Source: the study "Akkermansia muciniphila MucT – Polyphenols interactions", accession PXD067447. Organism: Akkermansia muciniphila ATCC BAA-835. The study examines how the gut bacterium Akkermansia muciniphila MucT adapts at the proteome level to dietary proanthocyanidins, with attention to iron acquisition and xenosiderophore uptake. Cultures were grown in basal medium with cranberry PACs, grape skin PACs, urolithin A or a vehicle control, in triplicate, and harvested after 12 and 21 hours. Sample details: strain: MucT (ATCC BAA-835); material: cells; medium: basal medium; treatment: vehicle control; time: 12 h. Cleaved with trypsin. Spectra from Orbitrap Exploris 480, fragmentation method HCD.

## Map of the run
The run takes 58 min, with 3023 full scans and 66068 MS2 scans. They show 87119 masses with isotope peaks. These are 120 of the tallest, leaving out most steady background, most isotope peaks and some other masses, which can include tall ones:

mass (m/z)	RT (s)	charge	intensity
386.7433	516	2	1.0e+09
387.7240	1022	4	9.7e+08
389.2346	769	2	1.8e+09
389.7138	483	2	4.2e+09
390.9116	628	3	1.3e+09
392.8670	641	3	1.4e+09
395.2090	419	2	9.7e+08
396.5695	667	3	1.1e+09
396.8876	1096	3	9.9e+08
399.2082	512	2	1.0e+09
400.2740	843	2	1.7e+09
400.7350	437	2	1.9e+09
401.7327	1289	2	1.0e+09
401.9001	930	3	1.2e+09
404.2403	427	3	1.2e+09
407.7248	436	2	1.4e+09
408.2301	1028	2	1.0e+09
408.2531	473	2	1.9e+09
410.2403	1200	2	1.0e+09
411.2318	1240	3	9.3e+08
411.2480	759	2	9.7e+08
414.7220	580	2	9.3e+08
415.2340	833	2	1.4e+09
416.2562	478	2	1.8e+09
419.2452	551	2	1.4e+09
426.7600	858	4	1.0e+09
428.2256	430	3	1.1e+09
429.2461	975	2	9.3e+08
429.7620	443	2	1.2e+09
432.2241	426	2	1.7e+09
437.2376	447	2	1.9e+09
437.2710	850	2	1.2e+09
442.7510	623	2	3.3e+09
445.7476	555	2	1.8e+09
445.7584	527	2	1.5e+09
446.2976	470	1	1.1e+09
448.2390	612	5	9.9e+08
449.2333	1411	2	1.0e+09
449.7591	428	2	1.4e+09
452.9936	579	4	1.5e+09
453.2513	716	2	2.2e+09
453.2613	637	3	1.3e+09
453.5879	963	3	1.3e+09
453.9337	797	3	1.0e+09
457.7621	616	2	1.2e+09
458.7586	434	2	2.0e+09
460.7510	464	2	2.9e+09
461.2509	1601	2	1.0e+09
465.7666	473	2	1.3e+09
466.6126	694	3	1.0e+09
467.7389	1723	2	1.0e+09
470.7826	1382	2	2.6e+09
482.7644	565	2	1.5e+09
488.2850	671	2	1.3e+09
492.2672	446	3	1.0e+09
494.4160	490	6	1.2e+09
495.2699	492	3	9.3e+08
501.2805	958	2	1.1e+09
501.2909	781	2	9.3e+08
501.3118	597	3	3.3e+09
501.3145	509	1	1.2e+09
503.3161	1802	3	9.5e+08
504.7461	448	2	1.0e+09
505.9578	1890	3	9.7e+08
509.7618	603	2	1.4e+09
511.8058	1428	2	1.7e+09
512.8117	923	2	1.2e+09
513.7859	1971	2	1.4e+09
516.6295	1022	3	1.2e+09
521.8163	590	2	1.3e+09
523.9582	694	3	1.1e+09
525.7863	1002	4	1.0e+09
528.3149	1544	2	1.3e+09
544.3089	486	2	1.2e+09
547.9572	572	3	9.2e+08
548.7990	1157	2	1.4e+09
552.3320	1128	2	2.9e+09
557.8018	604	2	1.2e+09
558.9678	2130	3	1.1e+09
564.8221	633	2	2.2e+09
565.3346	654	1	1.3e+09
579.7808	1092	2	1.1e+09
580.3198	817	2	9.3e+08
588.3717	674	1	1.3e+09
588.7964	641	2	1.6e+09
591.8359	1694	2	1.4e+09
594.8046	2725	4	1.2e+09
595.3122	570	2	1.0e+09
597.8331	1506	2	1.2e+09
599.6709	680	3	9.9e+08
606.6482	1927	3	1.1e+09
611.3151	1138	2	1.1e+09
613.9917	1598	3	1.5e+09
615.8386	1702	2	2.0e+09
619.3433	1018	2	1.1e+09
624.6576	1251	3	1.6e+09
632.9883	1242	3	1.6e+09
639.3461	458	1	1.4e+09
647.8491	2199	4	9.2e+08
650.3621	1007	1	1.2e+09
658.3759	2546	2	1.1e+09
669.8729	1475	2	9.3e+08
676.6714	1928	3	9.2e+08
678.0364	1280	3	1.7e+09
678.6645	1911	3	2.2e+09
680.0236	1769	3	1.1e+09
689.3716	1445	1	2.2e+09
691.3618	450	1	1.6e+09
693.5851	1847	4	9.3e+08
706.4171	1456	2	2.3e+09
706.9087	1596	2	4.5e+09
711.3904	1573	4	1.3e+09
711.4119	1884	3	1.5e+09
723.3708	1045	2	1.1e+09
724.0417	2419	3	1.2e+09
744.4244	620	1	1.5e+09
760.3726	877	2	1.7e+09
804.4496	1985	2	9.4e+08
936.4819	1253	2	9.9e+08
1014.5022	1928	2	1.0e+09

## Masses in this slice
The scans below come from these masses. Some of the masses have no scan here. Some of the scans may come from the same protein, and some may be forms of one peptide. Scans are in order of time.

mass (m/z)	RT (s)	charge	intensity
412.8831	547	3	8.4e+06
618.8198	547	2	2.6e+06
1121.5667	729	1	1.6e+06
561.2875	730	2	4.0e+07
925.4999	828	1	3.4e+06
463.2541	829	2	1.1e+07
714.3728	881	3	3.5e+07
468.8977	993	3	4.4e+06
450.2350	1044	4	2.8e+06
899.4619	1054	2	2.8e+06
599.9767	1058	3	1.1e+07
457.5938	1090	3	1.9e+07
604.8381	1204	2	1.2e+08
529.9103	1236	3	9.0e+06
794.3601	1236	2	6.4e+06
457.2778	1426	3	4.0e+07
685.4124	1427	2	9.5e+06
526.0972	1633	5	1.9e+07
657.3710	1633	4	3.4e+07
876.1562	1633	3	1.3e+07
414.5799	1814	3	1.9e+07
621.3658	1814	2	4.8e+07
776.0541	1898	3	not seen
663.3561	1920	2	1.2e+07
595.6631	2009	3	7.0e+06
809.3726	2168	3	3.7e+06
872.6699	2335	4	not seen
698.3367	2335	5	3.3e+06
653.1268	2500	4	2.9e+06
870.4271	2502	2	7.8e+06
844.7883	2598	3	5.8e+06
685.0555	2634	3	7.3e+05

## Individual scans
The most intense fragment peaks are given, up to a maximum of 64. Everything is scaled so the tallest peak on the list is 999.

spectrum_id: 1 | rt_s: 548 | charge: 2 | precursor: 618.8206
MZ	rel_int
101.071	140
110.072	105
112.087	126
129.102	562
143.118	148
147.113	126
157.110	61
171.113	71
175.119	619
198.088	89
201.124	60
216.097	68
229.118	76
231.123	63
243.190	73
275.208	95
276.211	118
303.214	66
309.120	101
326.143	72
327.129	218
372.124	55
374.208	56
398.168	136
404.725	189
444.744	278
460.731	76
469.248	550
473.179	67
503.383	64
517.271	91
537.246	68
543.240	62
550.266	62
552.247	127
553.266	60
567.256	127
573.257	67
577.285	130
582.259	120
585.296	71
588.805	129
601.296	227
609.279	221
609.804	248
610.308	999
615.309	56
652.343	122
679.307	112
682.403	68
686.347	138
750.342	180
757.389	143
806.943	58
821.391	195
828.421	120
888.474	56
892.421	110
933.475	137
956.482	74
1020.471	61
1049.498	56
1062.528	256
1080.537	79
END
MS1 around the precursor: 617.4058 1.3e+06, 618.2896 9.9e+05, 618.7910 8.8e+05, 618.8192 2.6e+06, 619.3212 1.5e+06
Interpretation: GLEERYGKER
Conf.: high, 99%
Other candidates: none found
Source protein: DNA polymerase III subunit alpha (Amuc_0374, B2UNA1)
Explained peaks:
immonium R-NH3 112.087
a2 143.118
y1-H2O 157.110
b2 171.113
y1 175.119
y6 2+ 404.725
y7-NH3 2+ 460.731
y7 2+ 469.248
b5 585.296
parent-NH3 2+ 610.308
y5 652.343
b8 933.475
y8-NH3 1049.498
b9 1062.528

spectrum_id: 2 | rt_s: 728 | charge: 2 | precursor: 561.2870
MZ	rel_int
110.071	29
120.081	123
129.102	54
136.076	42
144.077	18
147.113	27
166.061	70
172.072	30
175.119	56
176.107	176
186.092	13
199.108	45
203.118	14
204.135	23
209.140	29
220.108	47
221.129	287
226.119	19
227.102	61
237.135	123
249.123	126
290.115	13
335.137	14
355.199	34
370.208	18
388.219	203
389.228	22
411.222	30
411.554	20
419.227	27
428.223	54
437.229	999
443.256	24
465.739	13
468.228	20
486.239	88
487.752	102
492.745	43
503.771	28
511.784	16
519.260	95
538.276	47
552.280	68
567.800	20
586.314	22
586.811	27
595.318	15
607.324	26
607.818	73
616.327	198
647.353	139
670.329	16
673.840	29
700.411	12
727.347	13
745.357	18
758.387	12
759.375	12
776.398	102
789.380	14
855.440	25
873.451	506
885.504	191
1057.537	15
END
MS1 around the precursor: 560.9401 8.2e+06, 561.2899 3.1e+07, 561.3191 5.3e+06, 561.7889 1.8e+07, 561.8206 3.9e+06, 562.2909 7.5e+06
Interpretation: FTPEKMPSGK
Conf.: high, 99%
Other candidates: none found
Source protein: DNA polymerase III subunit alpha (Amuc_0374, B2UNA1)
Explained peaks:
immonium F 120.081
y1-H2O 129.102
y1 147.113
int TP 199.108
y2 204.135
a2 221.129
int PE 227.102
b2 249.123
int PEK 355.199
y4-H2O 370.208
y4 388.219
y8-H2O 2+ 428.223
y8 2+ 437.229
int PEKM 486.239
y9 2+ 487.752
y5 519.260
parent-H2O 2+ 552.280
y6 647.353
y7-H2O 758.387
y7-NH3 759.375
y7 776.398
y8-H2O 855.440
y8 873.451

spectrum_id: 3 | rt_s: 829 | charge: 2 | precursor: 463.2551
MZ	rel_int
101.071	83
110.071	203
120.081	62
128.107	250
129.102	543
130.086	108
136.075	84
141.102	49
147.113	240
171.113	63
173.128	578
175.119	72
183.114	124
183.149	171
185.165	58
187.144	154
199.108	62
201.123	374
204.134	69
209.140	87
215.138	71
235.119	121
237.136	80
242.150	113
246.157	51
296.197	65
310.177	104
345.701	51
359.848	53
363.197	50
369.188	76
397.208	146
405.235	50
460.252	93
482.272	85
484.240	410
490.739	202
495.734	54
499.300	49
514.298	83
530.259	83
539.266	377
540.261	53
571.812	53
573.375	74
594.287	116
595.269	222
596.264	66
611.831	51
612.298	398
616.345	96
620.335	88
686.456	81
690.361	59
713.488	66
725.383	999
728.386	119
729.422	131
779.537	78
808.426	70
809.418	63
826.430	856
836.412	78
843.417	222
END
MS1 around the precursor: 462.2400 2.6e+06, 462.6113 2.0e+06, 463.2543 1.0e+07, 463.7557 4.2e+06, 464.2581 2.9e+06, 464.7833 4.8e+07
Interpretation: VTLQSSYK
Conf.: high, 99%
Other candidates: none found
Source protein: DNA polymerase III subunit alpha (Amuc_0374, B2UNA1)
Explained peaks:
immonium Q 101.071
y1-H2O 129.102
y1-NH3 130.086
immonium Y 136.075
y1 147.113
a2 173.128
b2-H2O 183.114
int TL-CO 187.144
b2 201.123
int TL 215.138
int LQ 242.150
b3-H2O 296.197
y2 310.177
y6 2+ 363.197
y3 397.208
y4 484.240
y5-H2O 594.287
y5-NH3 595.269
y5 612.298
y6 725.383
y7-H2O 808.426
y7 826.430

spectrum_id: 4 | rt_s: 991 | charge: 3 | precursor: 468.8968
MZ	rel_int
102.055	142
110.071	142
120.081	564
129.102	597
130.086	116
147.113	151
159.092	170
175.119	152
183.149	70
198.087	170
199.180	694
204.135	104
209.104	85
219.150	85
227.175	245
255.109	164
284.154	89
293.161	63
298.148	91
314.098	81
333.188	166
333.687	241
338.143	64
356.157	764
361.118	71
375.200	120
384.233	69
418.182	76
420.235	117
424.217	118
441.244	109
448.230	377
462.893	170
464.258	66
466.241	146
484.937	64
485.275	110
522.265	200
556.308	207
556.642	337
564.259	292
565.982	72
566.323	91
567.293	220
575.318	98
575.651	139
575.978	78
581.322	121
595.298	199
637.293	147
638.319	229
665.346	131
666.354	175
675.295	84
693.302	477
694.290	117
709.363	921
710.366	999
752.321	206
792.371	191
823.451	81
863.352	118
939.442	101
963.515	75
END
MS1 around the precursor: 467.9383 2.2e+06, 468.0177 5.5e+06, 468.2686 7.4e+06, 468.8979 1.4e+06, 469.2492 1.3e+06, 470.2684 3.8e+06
Interpretation: EKAHFVEGC[+71.0371]WK
Conf.: medium, 75%
Other candidates: none found
Source protein: DNA polymerase III subunit alpha (Amuc_0374, B2UNA1), if the peptide is right
Explained peaks:
a1 102.055
immonium H 110.071
immonium F 120.081
y1-H2O 129.102
y1-NH3 130.086
y1 147.113
immonium W 159.092
y2 333.188
int EGC[+71.0371] 361.118
b4-H2O 448.230
parent-H2O 3+ 462.893
b4 466.241
y4 564.259
b5-H2O 595.298
y10 2+ 638.319
y5-H2O 675.295
y5 693.302
y6 792.371
y7 939.442

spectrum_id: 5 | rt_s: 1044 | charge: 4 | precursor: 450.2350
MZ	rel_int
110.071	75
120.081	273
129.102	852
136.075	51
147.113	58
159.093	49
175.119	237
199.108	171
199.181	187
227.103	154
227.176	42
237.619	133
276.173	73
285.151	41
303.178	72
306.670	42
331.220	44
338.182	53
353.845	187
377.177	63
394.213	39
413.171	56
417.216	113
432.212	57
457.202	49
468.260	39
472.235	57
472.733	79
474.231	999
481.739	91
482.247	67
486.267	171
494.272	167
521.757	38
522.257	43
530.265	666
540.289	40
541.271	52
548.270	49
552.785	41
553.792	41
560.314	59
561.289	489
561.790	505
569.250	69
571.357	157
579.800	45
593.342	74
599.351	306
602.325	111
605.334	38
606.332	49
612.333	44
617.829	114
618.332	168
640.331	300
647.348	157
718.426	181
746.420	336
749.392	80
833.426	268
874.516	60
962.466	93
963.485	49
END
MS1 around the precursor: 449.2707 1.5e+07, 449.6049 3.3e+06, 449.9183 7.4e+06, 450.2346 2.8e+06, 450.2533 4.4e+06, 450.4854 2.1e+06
Interpretation: VKDEPAVPEWSKEQR
Conf.: high, 99%
Other candidates: none found
Source protein: DNA polymerase III subunit alpha (Amuc_0374, B2UNA1)
Explained peaks:
immonium W 159.093
y1 175.119
b5 2+ 285.151
y2 303.178
y8 3+ 353.845
y6 2+ 417.216
b4 472.235
y7-H2O 2+ 472.733
y7 2+ 481.739
y8-NH3 2+ 521.757
y8-NH3 2+ iso1 522.257
y8 2+ 530.265
y4 560.314
y9 2+ 579.800
a6 612.333
b6 640.331
y5 647.348
y6 833.426
y7 962.466
Looks chimeric with: REISIFKPSDR [z=3] - y3 377.177, y4 474.231, b4 486.267, b5 599.351, y5 602.325, b6 746.420, y6 749.392, b7 874.516

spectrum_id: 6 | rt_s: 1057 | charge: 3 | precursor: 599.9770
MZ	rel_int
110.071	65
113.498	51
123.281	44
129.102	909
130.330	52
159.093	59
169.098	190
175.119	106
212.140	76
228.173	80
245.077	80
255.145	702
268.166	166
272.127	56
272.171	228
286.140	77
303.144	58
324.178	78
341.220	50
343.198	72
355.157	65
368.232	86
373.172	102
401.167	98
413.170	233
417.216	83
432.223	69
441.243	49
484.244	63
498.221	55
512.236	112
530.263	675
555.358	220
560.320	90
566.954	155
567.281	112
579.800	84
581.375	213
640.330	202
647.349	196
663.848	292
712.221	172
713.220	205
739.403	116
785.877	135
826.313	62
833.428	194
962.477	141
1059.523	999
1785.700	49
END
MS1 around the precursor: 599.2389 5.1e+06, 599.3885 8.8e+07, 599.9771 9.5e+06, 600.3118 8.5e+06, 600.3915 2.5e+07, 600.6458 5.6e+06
Same neutral mass as scan 5, in a different charge state and at about the same time. Recurring here: that scan's y1, y4, y5, y6, y6 2+, y7, y8 2+ and y9 2+.
Interpretation: VKDEPAVPEWSKEQR
Conf.: high, 99%
Other candidates: none found
Source protein: DNA polymerase III subunit alpha (Amuc_0374, B2UNA1)
Explained peaks:
immonium W 159.093
int PA 169.098
y1 175.119
b2 228.173
int DE 245.077
int PAV 268.166
y5 2+ 324.178
b3 343.198
int KDE 373.172
int DEPA 413.170
y6 2+ 417.216
y3 432.223
y8 2+ 530.263
y4 560.320
y14 3+ 566.954
b10-H2O 2+ 567.281
y9 2+ 579.800
b6 640.330
y5 647.349
y11 2+ 663.848
b7 739.403
y13 2+ 785.877
y6 833.428
y7 962.477
y8 1059.523

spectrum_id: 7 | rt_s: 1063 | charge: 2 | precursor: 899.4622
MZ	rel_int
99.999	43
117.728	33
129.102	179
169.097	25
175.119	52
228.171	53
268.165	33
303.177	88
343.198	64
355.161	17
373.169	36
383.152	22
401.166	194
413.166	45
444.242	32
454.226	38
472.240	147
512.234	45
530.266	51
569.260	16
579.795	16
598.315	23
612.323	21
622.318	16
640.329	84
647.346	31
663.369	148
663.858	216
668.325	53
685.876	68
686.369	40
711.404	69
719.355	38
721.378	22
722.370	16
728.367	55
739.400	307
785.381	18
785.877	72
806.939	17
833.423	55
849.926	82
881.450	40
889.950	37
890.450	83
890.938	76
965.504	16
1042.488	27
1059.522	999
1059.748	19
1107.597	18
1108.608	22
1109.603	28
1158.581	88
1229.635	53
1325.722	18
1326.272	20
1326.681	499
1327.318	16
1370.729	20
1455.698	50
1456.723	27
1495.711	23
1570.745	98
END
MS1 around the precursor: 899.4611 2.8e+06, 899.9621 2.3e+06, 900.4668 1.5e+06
Same neutral mass as scan 6, in a different charge state and at about the same time. Shared peaks include that scan's b7, y1, y5, y6, y8, y8 2+, y9 2+ and y13 2+.
Interpretation: VKDEPAVPEWSKEQR
Conf.: high, 99%
Other candidates: none found
Source protein: DNA polymerase III subunit alpha (Amuc_0374, B2UNA1)
Explained peaks:
int PA 169.097
y1 175.119
b2 228.171
int PAV 268.165
y2 303.177
b3 343.198
int KDE-H2O 355.161
int KDE 373.169
int DEPA 413.166
a4 444.242
b4-H2O 454.226
b4 472.240
y8 2+ 530.266
y9 2+ 579.795
b6-H2O 622.318
b6 640.329
y5 647.346
a7 711.404
y12-H2O 2+ 719.355
b7-H2O 721.378
b7-NH3 722.370
y12 2+ 728.367
b7 739.400
y13 2+ 785.877
y6 833.423
y14 2+ 849.926
parent-H2O 2+ 890.450
parent-NH3 2+ 890.938
b9 965.504
y8-NH3 1042.488
y8 1059.522
y9 1158.581
y10 1229.635
y11 1326.681
y13 1570.745

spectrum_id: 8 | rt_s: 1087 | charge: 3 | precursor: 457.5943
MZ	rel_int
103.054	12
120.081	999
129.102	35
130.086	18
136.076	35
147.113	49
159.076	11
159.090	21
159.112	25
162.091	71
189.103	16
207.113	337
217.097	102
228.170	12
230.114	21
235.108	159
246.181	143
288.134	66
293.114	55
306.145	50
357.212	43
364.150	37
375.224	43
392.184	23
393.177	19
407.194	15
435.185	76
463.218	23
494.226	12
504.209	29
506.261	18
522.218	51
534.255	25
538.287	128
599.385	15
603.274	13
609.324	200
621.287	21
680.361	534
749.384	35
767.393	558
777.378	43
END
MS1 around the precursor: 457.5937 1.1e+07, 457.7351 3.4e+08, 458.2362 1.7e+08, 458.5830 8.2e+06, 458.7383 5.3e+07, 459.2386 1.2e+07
Interpretation: SVAAQSIDPLGGKK
Conf.: low, 60%
Other candidates: none found
Source protein: DNA polymerase III subunit alpha (Amuc_0374, B2UNA1), if the peptide is right
Explained peaks:
y1-H2O 129.102
y1-NH3 130.086
y1 147.113
a2 159.112
y6 599.385
Looks chimeric with: FSAAYEVK [z=2] - b2 235.108, y2 246.181, b3 306.145, y3 375.224, y4 538.287, y5 609.324, y6 680.361, y7 767.393

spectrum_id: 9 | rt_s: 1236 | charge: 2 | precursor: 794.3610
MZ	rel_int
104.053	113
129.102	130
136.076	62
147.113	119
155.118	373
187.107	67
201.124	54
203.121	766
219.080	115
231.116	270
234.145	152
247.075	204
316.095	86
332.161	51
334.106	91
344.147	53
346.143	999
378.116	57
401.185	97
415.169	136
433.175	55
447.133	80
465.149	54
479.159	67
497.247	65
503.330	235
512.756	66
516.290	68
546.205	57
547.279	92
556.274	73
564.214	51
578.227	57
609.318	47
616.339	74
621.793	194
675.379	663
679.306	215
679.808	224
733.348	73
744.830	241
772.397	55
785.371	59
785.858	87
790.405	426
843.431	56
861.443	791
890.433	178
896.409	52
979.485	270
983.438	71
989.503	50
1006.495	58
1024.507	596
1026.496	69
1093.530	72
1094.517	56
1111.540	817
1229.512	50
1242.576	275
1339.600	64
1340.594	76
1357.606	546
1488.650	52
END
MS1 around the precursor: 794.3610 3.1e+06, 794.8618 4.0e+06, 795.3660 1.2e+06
Interpretation: VMDMSYADGDRISK
Conf.: high, 99%
Other candidates: none found
Source protein: DNA polymerase III subunit alpha (Amuc_0374, B2UNA1)
Explained peaks:
immonium M 104.053
y1-H2O 129.102
immonium Y 136.076
y1 147.113
int IS 201.124
a2 203.121
int MS 219.080
b2 231.116
y2 234.145
int MD 247.075
int DMS-H2O 316.095
int DMS 334.106
b3 346.143
int MDM 378.116
int MDMS 465.149
y4 503.330
y9 2+ 512.756
b5-H2O 546.205
y10 2+ 556.274
b5 564.214
y11 2+ 621.793
y6 675.379
y12 2+ 679.306
y12 2+ iso1 679.808
y13 2+ 744.830
y7-H2O 772.397
y7 790.405
y8-H2O 843.431
y8 861.443
y9-H2O 1006.495
y9 1024.507
y10-H2O 1093.530
y10-NH3 1094.517
y10 1111.540
y11 1242.576
y12-H2O 1339.600
y12-H2O iso1 1340.594
y12 1357.606
y13 1488.650

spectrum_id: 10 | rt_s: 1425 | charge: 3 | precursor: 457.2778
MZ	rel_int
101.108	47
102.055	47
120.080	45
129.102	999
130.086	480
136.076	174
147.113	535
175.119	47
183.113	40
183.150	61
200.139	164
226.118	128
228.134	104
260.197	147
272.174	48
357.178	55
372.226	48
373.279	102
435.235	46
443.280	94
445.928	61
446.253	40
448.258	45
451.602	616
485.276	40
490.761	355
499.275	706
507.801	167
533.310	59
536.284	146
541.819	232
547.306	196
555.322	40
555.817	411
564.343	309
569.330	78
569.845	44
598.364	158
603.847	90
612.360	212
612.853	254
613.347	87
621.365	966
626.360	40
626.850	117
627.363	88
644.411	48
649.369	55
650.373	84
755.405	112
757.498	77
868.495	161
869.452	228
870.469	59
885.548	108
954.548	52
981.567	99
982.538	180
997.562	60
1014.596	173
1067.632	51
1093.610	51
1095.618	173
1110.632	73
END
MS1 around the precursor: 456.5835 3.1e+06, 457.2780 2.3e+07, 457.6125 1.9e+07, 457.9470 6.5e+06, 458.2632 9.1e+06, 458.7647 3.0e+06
Interpretation: KNLEQIRDILK
Conf.: high, 99%
Other candidates: none found
Source protein: DNA polymerase III subunit alpha (Amuc_0374, B2UNA1)
Explained peaks:
a1 101.108
immonium E 102.055
y1-H2O 129.102
y1-NH3 130.086
y1 147.113
int NL-CO 200.139
b2-NH3 226.118
int NL 228.134
y2 260.197
int NLE 357.178
y3 373.279
y7 2+ 443.280
parent-NH3 3+ 451.602
b4 485.276
b8-NH3 2+ 490.761
b8 2+ 499.275
y8 2+ 507.801
b9-NH3 2+ 547.306
b9 2+ 555.817
y9 2+ 564.343
b10-NH3 2+ 603.847
b10 2+ 612.360
y10-NH3 2+ 612.853
y10 2+ 621.365
y5 644.411
y6 757.498
y7 885.548
y8 1014.596
b9-NH3 1093.610
b9 1110.632

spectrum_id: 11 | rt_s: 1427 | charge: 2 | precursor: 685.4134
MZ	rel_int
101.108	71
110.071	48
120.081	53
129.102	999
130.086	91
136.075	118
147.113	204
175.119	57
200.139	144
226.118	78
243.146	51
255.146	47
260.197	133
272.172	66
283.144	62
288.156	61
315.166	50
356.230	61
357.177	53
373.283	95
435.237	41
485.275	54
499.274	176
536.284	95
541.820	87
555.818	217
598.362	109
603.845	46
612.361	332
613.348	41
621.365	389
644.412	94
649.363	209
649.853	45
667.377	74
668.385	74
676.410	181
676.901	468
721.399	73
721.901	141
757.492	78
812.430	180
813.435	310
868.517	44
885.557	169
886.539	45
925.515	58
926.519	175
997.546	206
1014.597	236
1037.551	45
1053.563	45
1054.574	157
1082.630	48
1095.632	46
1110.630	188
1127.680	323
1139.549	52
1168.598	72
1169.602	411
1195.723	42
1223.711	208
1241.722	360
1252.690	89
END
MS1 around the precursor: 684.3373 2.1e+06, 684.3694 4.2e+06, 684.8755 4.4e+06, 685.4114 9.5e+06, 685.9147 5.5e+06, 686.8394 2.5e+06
Same neutral mass as scan 10, in a different charge state and at about the same time. Shared peaks include that scan's y1, y2, y3, y5, y6, y7, y8 and y10 2+.
Interpretation: KNLEQIRDILK
Conf.: high, 99%
Other candidates: none found
Source protein: DNA polymerase III subunit alpha (Amuc_0374, B2UNA1)
Explained peaks:
a1 101.108
y1-H2O 129.102
y1-NH3 130.086
y1 147.113
b2-NH3 226.118
b2 243.146
y2 260.197
b3 356.230
int NLE 357.177
y3 373.283
b4 485.275
b8 2+ 499.274
b9 2+ 555.818
b10-NH3 2+ 603.845
b10 2+ 612.361
y10 2+ 621.365
y5 644.412
parent-H2O 2+ 676.410
parent-NH3 2+ 676.901
y6 757.492
y7 885.557
b8 997.546
y8 1014.597
a9 1082.630
b9 1110.630
y9 1127.680
a10 1195.723
b10 1223.711
y10 1241.722

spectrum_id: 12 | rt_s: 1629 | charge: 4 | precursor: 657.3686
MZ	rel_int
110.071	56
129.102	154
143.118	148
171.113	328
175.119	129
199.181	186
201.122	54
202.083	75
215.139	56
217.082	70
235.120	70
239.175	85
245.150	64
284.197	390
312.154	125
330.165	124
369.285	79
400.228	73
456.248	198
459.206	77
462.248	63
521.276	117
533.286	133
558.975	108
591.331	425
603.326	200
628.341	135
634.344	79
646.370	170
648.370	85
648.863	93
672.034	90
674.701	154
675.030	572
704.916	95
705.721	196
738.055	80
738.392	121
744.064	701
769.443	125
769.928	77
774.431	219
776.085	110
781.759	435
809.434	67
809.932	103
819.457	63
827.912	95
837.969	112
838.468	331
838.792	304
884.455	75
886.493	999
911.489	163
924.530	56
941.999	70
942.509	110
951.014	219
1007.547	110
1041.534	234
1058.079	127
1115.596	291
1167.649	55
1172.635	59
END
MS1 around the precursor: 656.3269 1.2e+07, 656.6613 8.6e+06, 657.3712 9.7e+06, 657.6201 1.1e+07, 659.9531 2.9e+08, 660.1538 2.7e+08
Interpretation: IGLIDTLEPHELKQKHQIAGMVR
Conf.: high, 99%
Other candidates: none found
Source protein: DNA polymerase III subunit alpha (Amuc_0374, B2UNA1)
Explained peaks:
immonium H 110.071
a2 143.118
b2 171.113
y1 175.119
int TL 215.139
int DT 217.082
int PH 235.120
b3 284.197
int IDT-H2O 312.154
int IDT 330.165
y8 2+ 456.248
int DTLE 459.206
y4 462.248
y5 533.286
y14 3+ 558.975
y15 3+ 591.331
y16 3+ 634.344
y6 646.370
y11 2+ 648.370
y17 3+ 672.034
y12 2+ 704.916
y18 3+ 705.721
y19 3+ 744.064
y13 2+ 769.443
y7 774.431
y20 3+ 781.759
y21 3+ 819.457
y14 2+ 837.969
y22 3+ 838.468
y15 2+ 886.493
y8 911.489
y16-H2O 2+ 941.999
y16-NH3 2+ 942.509
y16 2+ 951.014
y17 2+ 1007.547
y18 2+ 1058.079
y19 2+ 1115.596
y10 1167.649

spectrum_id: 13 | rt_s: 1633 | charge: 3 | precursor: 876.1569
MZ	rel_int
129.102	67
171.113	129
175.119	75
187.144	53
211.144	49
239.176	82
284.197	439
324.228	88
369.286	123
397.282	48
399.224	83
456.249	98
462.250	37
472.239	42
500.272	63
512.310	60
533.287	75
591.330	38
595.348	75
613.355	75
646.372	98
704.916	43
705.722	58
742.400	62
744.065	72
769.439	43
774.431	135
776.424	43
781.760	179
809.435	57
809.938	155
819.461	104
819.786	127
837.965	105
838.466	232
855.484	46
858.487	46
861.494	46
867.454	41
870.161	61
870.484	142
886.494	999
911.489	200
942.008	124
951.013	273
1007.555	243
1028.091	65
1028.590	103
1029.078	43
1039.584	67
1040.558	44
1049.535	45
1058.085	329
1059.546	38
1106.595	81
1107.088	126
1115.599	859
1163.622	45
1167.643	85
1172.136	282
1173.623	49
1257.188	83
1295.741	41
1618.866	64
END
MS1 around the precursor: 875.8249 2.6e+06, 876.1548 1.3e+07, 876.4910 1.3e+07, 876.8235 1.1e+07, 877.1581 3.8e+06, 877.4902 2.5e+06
The same neutral mass as scan 12, in a different charge state and at about the same time. Shared peaks include that scan's y14 2+, y15 2+, y16 2+, y17 2+, y18 2+, y19 2+, y20 3+ and y22 3+.
Interpretation: IGLIDTLEPHELKQKHQIAGMVR
Conf.: high, 99%
Other candidates: none found
Source protein: DNA polymerase III subunit alpha (Amuc_0374, B2UNA1)
Explained peaks:
b2 171.113
y1 175.119
b3 284.197
a4 369.286
b4 397.282
int GLID 399.224
y8 2+ 456.249
y4 462.250
b5 512.310
y5 533.287
b6-H2O 595.348
b6 613.355
y6 646.372
y12 2+ 704.916
y13 2+ 769.439
y7 774.431
y20 3+ 781.760
y14 2+ 837.965
y22 3+ 838.466
b8 855.484
b15 2+ 858.487
parent-NH3 3+ 870.484
y15 2+ 886.494
y8 911.489
y16-H2O 2+ 942.008
y16 2+ 951.013
y17 2+ 1007.555
y9 1039.584
y18 2+ 1058.085
y19-H2O 2+ 1106.595
y19-NH3 2+ 1107.088
y19 2+ 1115.599
y20-NH3 2+ 1163.622
y10 1167.643
y20 2+ 1172.136
y22 2+ 1257.188
y11 1295.741

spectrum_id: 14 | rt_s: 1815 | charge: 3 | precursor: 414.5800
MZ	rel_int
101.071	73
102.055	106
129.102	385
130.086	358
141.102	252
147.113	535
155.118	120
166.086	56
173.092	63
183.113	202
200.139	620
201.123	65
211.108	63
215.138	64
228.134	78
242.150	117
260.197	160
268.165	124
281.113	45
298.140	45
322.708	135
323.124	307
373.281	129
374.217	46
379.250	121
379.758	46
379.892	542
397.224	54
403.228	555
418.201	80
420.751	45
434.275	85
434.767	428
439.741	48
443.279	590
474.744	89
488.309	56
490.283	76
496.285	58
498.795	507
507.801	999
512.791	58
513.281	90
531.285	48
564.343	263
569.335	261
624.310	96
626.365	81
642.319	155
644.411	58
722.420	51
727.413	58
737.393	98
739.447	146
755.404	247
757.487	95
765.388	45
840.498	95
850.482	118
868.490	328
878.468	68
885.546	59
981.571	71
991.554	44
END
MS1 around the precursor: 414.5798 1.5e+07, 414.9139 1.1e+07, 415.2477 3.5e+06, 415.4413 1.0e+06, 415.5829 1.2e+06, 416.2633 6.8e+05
Relative to scan 10, the neutral mass is about 128.09 Da lighter. Recurring here: that scan's y2, y3, y5, y6, y7, y7 2+, y8 2+ and y9 2+.
Interpretation: NLEQIRDILK
Conf.: high, 99%
Other candidates: none found
Source protein: DNA polymerase III subunit alpha (Amuc_0374, B2UNA1)
Explained peaks:
immonium Q 101.071
immonium E 102.055
y1-H2O 129.102
y1-NH3 130.086
y1 147.113
a2 200.139
b2-NH3 211.108
b2 228.134
int QI 242.150
y2 260.197
y5 2+ 322.708
y3 373.281
y6 2+ 379.250
y7-H2O 2+ 434.275
y7-NH3 2+ 434.767
y7 2+ 443.279
y4 488.309
y8-H2O 2+ 498.795
y8 2+ 507.801
int QIRD 513.281
y9 2+ 564.343
y5 644.411
b6-NH3 737.393
y6 757.487
y7 885.546

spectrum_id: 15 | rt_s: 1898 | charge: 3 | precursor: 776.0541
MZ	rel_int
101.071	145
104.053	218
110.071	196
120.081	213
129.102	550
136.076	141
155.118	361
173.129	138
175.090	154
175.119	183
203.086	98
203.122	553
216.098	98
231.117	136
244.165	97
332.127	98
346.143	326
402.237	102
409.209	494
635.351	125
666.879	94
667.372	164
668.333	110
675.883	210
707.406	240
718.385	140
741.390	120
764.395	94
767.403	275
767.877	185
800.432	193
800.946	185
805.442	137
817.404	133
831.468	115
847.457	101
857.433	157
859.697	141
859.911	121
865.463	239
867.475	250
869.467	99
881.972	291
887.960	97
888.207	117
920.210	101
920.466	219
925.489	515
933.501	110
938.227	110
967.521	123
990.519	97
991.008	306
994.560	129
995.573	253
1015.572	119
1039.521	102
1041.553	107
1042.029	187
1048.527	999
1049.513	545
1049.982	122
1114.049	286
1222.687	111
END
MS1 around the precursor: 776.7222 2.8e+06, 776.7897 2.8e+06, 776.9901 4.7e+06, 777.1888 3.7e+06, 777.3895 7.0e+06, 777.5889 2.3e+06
Compared with scan 9, this peptide measures about 738.43 Da heavier. The peaks in common include scan 9's b2 and b3. Shifted by that mass, divided by the ion's charge: scan 9's y9 2+ to 881.972 (y16 2+ here), y10 2+ to 925.489 (y17 2+ here), y11 2+ to 991.008 (y18 2+ here), y12 2+ to 1048.527 (y19 2+ here), y13 2+ to 1114.049 (y20 2+ here).
Interpretation: VMDMSYADGDRISKLIETGPK
Conf.: fairly high, 90%
Other candidates: none found
Source protein: DNA polymerase III subunit alpha (Amuc_0374, B2UNA1)
Explained peaks:
immonium M 104.053
y1-H2O 129.102
immonium Y 136.076
a2 203.122
b2 231.117
y2 244.165
b3 346.143
y4 402.237
y13 2+ 707.406
y15 2+ 800.432
y16 2+ 881.972
y17 2+ 925.489
y18 2+ 991.008
y19-H2O 2+ 1039.521
y19 2+ 1048.527
y20 2+ 1114.049

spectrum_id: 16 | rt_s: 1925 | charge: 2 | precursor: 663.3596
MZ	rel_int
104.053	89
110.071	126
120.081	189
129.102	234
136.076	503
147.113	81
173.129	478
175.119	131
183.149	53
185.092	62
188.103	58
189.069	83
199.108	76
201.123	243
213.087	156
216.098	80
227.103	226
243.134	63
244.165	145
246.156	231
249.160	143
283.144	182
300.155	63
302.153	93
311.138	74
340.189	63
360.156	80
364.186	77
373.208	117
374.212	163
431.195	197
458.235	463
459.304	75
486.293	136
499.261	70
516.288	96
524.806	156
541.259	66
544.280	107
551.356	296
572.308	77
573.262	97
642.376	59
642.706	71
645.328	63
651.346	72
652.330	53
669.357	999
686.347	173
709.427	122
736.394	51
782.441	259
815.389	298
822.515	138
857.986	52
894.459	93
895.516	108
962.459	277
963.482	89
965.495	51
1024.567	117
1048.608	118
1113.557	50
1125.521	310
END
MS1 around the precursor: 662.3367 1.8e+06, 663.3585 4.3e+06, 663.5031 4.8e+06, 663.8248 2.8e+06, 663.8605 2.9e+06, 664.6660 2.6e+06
Interpretation: MGIEILPPDVNK
Conf.: high, 99%
Other candidates: none found
Source protein: DNA polymerase III subunit alpha (Amuc_0374, B2UNA1)
Explained peaks:
immonium M 104.053
y1-H2O 129.102
y1 147.113
b2 189.069
int GIE 300.155
b3 302.153
b4 431.195
a5 516.288
b5 544.280
y5 572.308
y6-H2O 651.346
y6-NH3 652.330
y6 669.357
y7 782.441
y8 895.516
y9 1024.567
Looks chimeric with: TVYFELDPDAR [z=2] - y1 175.119, b2 201.123, y2 246.156, b3 364.186, y4 458.235, y5 573.262, y6 686.347, y7 815.389, y8 962.459, y9 1125.521

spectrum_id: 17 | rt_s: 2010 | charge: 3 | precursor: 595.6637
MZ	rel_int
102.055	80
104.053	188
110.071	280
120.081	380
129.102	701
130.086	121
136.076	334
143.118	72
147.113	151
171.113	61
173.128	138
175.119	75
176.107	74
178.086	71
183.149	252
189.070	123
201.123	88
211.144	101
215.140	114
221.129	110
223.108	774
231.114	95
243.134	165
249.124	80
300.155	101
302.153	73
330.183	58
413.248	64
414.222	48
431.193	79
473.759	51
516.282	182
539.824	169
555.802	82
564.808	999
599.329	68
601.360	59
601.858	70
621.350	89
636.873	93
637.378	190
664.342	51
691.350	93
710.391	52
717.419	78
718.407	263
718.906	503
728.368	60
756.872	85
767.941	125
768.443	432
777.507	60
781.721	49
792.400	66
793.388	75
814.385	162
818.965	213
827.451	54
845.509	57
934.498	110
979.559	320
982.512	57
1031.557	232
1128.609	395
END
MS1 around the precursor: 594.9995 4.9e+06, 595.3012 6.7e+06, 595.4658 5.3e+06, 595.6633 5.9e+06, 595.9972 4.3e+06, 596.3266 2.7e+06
Against scan 16, this peptide measures about 459.26 Da heavier. Recurring here: scan 16's b2, b3, b4 and y1. Moved by the same mass: that scan's y5 to 1031.557 (y9 here), y6 to 1128.609 (y10 here).
Interpretation: MGIEILPPDVNKSMLK
Conf.: high, 99%
Other candidates: none found
Source protein: DNA polymerase III subunit alpha (Amuc_0374, B2UNA1)
Explained peaks:
immonium E 102.055
immonium M 104.053
y1-H2O 129.102
y1-NH3 130.086
y1 147.113
b2 189.070
int GIE 300.155
b3 302.153
b4 431.193
y9 2+ 516.282
y10-H2O 2+ 555.802
y10 2+ 564.808
y11 2+ 621.350
y8 934.498
y9 1031.557
y10 1128.609

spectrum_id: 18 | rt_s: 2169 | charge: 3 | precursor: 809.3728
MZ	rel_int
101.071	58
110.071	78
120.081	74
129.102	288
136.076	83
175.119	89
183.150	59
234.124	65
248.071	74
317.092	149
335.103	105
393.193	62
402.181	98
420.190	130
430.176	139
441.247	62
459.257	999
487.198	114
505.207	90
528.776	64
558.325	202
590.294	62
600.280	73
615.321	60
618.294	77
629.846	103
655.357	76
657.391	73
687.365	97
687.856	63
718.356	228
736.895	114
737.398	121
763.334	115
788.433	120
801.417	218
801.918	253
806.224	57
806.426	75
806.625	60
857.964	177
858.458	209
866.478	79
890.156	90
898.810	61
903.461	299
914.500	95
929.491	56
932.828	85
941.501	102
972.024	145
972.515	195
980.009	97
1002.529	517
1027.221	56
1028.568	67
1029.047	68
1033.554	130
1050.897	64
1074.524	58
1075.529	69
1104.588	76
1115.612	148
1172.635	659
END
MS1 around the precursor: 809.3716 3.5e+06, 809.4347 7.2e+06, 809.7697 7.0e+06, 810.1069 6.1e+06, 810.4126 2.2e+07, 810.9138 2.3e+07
Interpretation: MGDEKDLLGAYFC[+71.0371]GHPLDSMR
Conf.: very low, 30%
Other candidates: none found
Source protein: DNA polymerase III subunit alpha (Amuc_0374, B2UNA1), if the peptide is right
Explained peaks:
immonium H 110.071
immonium F 120.081
immonium Y 136.076
y1 175.119
y3 393.193
y6 718.356

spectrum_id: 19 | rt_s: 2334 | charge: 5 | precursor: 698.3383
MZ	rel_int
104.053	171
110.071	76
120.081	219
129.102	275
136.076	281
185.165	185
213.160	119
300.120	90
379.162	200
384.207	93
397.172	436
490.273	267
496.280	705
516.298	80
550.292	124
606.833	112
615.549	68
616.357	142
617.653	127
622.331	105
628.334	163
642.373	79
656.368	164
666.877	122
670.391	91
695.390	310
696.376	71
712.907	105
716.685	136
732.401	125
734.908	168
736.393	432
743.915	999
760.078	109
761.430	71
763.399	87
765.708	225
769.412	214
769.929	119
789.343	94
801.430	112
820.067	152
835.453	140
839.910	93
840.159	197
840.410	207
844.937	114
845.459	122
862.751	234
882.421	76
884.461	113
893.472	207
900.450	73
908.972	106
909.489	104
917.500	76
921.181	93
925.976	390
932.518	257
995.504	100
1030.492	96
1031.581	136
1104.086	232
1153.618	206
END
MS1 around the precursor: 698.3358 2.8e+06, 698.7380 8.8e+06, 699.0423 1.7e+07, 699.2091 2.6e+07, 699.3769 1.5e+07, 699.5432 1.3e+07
Interpretation: MGDEKDLLGAYFCGHPLDSMRGVIDAEKYTR
Conf.: fairly high, 90%
Other candidates: none found
Source protein: DNA polymerase III subunit alpha (Amuc_0374, B2UNA1)
Explained peaks:
immonium M 104.053
immonium H 110.071
immonium F 120.081
immonium Y 136.076
y6 2+ 384.207
y4-NH3 550.292
y16 3+ 617.653
y5 696.376
y19 3+ 716.685
y13 2+ 763.399
y20 3+ 765.708
b7 789.343
y21 3+ 820.067
y23 3+ 862.751
y7 882.421
y24 3+ 900.450
y16 2+ 925.976
y8 995.504
b10 1030.492

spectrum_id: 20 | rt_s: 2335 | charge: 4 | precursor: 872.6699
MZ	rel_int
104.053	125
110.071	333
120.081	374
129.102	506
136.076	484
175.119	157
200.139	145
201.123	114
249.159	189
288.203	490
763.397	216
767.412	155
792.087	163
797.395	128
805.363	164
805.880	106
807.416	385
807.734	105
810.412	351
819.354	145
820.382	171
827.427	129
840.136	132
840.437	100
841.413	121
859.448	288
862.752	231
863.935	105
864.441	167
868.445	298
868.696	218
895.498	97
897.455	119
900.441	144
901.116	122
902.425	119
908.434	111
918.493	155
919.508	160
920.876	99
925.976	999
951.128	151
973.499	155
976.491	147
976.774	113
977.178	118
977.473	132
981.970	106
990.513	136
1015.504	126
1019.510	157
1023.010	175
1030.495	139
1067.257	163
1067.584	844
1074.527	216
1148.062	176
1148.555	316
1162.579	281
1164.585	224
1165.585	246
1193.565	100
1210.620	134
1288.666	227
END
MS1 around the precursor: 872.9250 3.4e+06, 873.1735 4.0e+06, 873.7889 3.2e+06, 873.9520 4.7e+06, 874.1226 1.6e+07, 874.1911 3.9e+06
Same neutral mass as scan 19, in a different charge state and at about the same time. Shared peaks include scan 19's b10, y13 2+, y16 2+, y23 3+ and y24 3+.
Interpretation: MGDEKDLLGAYFCGHPLDSMRGVIDAEKYTR
Conf.: fairly high, 90%
Other candidates: none found
Source protein: DNA polymerase III subunit alpha (Amuc_0374, B2UNA1)
Explained peaks:
immonium M 104.053
immonium H 110.071
immonium F 120.081
immonium Y 136.076
y1 175.119
y13 2+ 763.397
y6 767.412
b15 2+ 819.354
y23 3+ 862.752
y7-H2O 864.441
y15-H2O 2+ 868.445
y24 3+ 900.441
b8 902.425
y16 2+ 925.976
y26 3+ 976.491
y18 2+ 1023.010
b10 1030.495
y19 2+ 1074.527
y20 2+ 1148.062
y20 2+ iso1 1148.555
b11 1193.565

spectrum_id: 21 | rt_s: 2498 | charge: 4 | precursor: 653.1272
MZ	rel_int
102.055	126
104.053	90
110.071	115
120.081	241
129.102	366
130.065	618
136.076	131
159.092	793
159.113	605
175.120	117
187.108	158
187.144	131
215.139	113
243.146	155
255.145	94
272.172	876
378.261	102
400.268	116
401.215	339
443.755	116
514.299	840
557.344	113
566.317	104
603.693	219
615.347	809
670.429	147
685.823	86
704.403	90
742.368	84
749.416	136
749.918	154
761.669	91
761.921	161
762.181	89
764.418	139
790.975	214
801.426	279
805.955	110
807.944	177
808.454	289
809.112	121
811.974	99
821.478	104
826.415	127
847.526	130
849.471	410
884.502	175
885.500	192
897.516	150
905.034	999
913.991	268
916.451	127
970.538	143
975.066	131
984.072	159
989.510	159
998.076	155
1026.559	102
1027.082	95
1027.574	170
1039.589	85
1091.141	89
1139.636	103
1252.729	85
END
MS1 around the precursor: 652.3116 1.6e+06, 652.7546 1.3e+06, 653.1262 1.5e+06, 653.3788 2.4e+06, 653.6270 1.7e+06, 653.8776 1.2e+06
Interpretation: SVNKKILESLIRAGALDWTLEPR
Conf.: high, 99%
Other candidates: none found
Source protein: DNA polymerase III subunit alpha (Amuc_0374, B2UNA1)
Explained peaks:
immonium E 102.055
immonium W 159.092
a2 159.113
y1 175.120
b2 187.108
int TL-CO 187.144
int TL 215.139
int NK 243.146
y2-NH3 255.145
y2 272.172
y3 401.215
y4 514.299
b5 557.344
b17 3+ 603.693
y5 615.347
b6 670.429
y13 2+ 749.416
y13 2+ iso1 749.918
b15 2+ 790.975
y6 801.426
y14 2+ 805.955
y21 3+ 808.454
b16 2+ 847.526
y15 2+ 849.471
b17 2+ 905.034
y16 2+ 913.991
y7 916.451
y17 2+ 970.538
b18 2+ 998.076
y18 2+ 1027.082
y18 2+ iso1 1027.574
b19-H2O 2+ 1039.589
y19 2+ 1091.141
y22-H2O 2+ 1252.729

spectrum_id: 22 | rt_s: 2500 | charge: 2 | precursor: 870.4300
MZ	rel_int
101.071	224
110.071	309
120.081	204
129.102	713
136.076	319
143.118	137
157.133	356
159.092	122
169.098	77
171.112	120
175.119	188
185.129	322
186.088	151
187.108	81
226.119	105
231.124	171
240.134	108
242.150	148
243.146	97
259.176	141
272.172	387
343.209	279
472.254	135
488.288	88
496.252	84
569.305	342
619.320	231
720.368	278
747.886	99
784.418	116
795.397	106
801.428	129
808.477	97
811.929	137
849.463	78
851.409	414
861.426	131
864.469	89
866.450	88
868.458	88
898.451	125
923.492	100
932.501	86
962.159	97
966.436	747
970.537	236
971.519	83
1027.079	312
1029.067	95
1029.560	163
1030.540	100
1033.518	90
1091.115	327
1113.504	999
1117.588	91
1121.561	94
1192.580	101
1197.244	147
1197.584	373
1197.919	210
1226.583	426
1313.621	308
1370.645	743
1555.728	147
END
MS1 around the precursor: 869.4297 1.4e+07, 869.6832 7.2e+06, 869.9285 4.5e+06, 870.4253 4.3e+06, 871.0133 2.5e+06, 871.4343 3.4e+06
Interpretation: ALGQGSLFDMTFEAPR
Conf.: high, 99%
Other candidates: none found
Source protein: DNA polymerase III subunit alpha (Amuc_0374, B2UNA1)
Explained peaks:
immonium Q 101.071
immonium F 120.081
int LG-CO 143.118
a2 157.133
int AP 169.098
int LG 171.112
y1 175.119
b2 185.129
int GQ 186.088
b3 242.150
y2 272.172
y3 343.209
y4 472.254
b6-H2O 496.252
y5 619.320
y6 720.368
y7 851.409
parent-H2O 2+ 861.426
y8 966.436
y9 1113.504
y10 1226.583
y11 1313.621
y12 1370.645
y14 1555.728

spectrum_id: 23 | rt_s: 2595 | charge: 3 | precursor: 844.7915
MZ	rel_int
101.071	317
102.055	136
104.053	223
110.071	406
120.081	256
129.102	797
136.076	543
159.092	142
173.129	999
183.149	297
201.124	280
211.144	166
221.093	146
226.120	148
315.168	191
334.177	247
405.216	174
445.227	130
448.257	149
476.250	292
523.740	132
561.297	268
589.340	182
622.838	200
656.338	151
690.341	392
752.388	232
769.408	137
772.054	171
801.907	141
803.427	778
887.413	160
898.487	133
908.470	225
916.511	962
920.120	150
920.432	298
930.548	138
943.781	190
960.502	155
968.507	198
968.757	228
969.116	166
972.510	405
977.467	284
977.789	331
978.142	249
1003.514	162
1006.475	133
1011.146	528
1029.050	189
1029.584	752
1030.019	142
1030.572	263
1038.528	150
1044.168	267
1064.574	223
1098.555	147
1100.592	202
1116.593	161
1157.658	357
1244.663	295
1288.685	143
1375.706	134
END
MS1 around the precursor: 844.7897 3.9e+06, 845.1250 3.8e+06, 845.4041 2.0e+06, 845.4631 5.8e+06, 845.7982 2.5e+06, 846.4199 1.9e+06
Interpretation: YGLAAIKNVGEGAMQILLEEREK
Conf.: high, 99%
Other candidates: none found
Source protein: DNA polymerase III subunit alpha (Amuc_0374, B2UNA1)
Explained peaks:
immonium Q 101.071
immonium E 102.055
immonium M 104.053
y1-H2O 129.102
immonium Y 136.076
b2 221.093
b3 334.177
b4 405.216
a5 448.257
b5 476.250
y4 561.297
b6 589.340
b13 2+ 622.838
y5 690.341
b15 2+ 752.388
y14 2+ 801.907
y6 803.427
y7-H2O 898.487
y16 2+ 908.470
y7 916.511
b9 930.548
y17 2+ 972.510
y18 2+ 1029.050
y8 1029.584
y19 2+ 1064.574
b11 1116.593
y9 1157.658
b13 1244.663
y10 1288.685
b14 1375.706

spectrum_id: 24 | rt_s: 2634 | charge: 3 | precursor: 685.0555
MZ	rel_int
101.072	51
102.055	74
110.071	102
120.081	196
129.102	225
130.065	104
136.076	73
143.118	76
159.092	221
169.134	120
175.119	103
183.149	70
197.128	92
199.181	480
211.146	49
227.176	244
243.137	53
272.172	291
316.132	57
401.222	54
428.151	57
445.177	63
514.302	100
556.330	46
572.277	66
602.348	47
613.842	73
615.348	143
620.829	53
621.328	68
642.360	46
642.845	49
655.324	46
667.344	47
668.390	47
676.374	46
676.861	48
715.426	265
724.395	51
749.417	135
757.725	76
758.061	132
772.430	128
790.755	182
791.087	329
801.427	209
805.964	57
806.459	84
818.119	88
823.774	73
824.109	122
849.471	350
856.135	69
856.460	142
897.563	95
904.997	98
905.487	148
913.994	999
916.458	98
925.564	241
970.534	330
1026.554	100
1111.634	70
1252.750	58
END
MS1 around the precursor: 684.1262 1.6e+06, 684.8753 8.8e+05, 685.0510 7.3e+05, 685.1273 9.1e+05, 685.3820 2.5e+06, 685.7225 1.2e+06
Compared with scan 21, the neutral mass is about 556.34 Da lighter. Shared peaks include scan 21's y5, y6, y7, y13 2+, y14 2+, y15 2+, y16 2+ and y17 2+.
Interpretation: ILESLIRAGALDWTLEPR
Conf.: high, 99%
Other candidates: none found
Source protein: DNA polymerase III subunit alpha (Amuc_0374, B2UNA1)
Explained peaks:
immonium E 102.055
immonium W 159.092
y1 175.119
a2 199.181
b2 227.176
y2 272.172
y3 401.222
y4 514.302
b5 556.330
y5 615.348
y13 2+ 749.417
y6 801.427
y14 2+ 805.964
y14 2+ iso1 806.459
y15 2+ 849.471
y16-H2O 2+ 904.997
y16-NH3 2+ 905.487
y16 2+ 913.994
y7 916.458
y17 2+ 970.534

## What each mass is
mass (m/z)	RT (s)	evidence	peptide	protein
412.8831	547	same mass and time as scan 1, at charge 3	GLEERYGKER	DNA polymerase III subunit alpha (B2UNA1)
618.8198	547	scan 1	GLEERYGKER	DNA polymerase III subunit alpha (B2UNA1)
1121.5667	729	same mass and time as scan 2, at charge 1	FTPEKMPSGK	DNA polymerase III subunit alpha (B2UNA1)
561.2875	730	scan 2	FTPEKMPSGK	DNA polymerase III subunit alpha (B2UNA1)
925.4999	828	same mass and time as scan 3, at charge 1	VTLQSSYK	DNA polymerase III subunit alpha (B2UNA1)
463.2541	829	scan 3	VTLQSSYK	DNA polymerase III subunit alpha (B2UNA1)
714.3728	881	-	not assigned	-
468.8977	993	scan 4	EKAHFVEGC[+71.0371]WK (uncertain)	DNA polymerase III subunit alpha (B2UNA1), if the peptide is right
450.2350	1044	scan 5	VKDEPAVPEWSKEQR	DNA polymerase III subunit alpha (B2UNA1)
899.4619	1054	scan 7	VKDEPAVPEWSKEQR	DNA polymerase III subunit alpha (B2UNA1)
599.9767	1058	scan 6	VKDEPAVPEWSKEQR	DNA polymerase III subunit alpha (B2UNA1)
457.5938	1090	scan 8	SVAAQSIDPLGGKK (uncertain)	DNA polymerase III subunit alpha (B2UNA1), if the peptide is right
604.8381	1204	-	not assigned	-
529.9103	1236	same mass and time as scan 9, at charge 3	VMDMSYADGDRISK	DNA polymerase III subunit alpha (B2UNA1)
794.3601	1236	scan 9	VMDMSYADGDRISK	DNA polymerase III subunit alpha (B2UNA1)
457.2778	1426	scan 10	KNLEQIRDILK	DNA polymerase III subunit alpha (B2UNA1)
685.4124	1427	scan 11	KNLEQIRDILK	DNA polymerase III subunit alpha (B2UNA1)
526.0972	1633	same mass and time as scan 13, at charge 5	IGLIDTLEPHELKQKHQIAGMVR	DNA polymerase III subunit alpha (B2UNA1)
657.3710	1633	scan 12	IGLIDTLEPHELKQKHQIAGMVR	DNA polymerase III subunit alpha (B2UNA1)
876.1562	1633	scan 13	IGLIDTLEPHELKQKHQIAGMVR	DNA polymerase III subunit alpha (B2UNA1)
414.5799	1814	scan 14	NLEQIRDILK	DNA polymerase III subunit alpha (B2UNA1)
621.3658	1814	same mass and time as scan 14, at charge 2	NLEQIRDILK	DNA polymerase III subunit alpha (B2UNA1)
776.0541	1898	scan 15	VMDMSYADGDRISKLIETGPK	DNA polymerase III subunit alpha (B2UNA1)
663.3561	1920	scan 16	MGIEILPPDVNK	DNA polymerase III subunit alpha (B2UNA1)
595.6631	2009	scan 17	MGIEILPPDVNKSMLK	DNA polymerase III subunit alpha (B2UNA1)
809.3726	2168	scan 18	MGDEKDLLGAYFC[+71.0371]GHPLDSMR (only a guess)	DNA polymerase III subunit alpha (B2UNA1), if the peptide is right
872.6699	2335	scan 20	MGDEKDLLGAYFCGHPLDSMRGVIDAEKYTR	DNA polymerase III subunit alpha (B2UNA1)
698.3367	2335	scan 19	MGDEKDLLGAYFCGHPLDSMRGVIDAEKYTR	DNA polymerase III subunit alpha (B2UNA1)
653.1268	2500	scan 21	SVNKKILESLIRAGALDWTLEPR	DNA polymerase III subunit alpha (B2UNA1)
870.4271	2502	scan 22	ALGQGSLFDMTFEAPR	DNA polymerase III subunit alpha (B2UNA1)
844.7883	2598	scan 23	YGLAAIKNVGEGAMQILLEEREK	DNA polymerase III subunit alpha (B2UNA1)
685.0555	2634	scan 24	ILESLIRAGALDWTLEPR	DNA polymerase III subunit alpha (B2UNA1)

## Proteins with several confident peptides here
- Scans 1, 2, 3, 5, 6, 7, 9, 10, 11, 12, 13, 14, 15, 16, 17, 19, 20, 21, 22, 23 and 24: 16 peptides of DNA polymerase III subunit alpha (Amuc_0374, B2UNA1). These scans cover residues 327-336, 470-498, 820-845, 850-872, 890-912, 934-1018 and 1120-1130 of its 1174 residues. Scans 4, 8 and 18 may belong here too.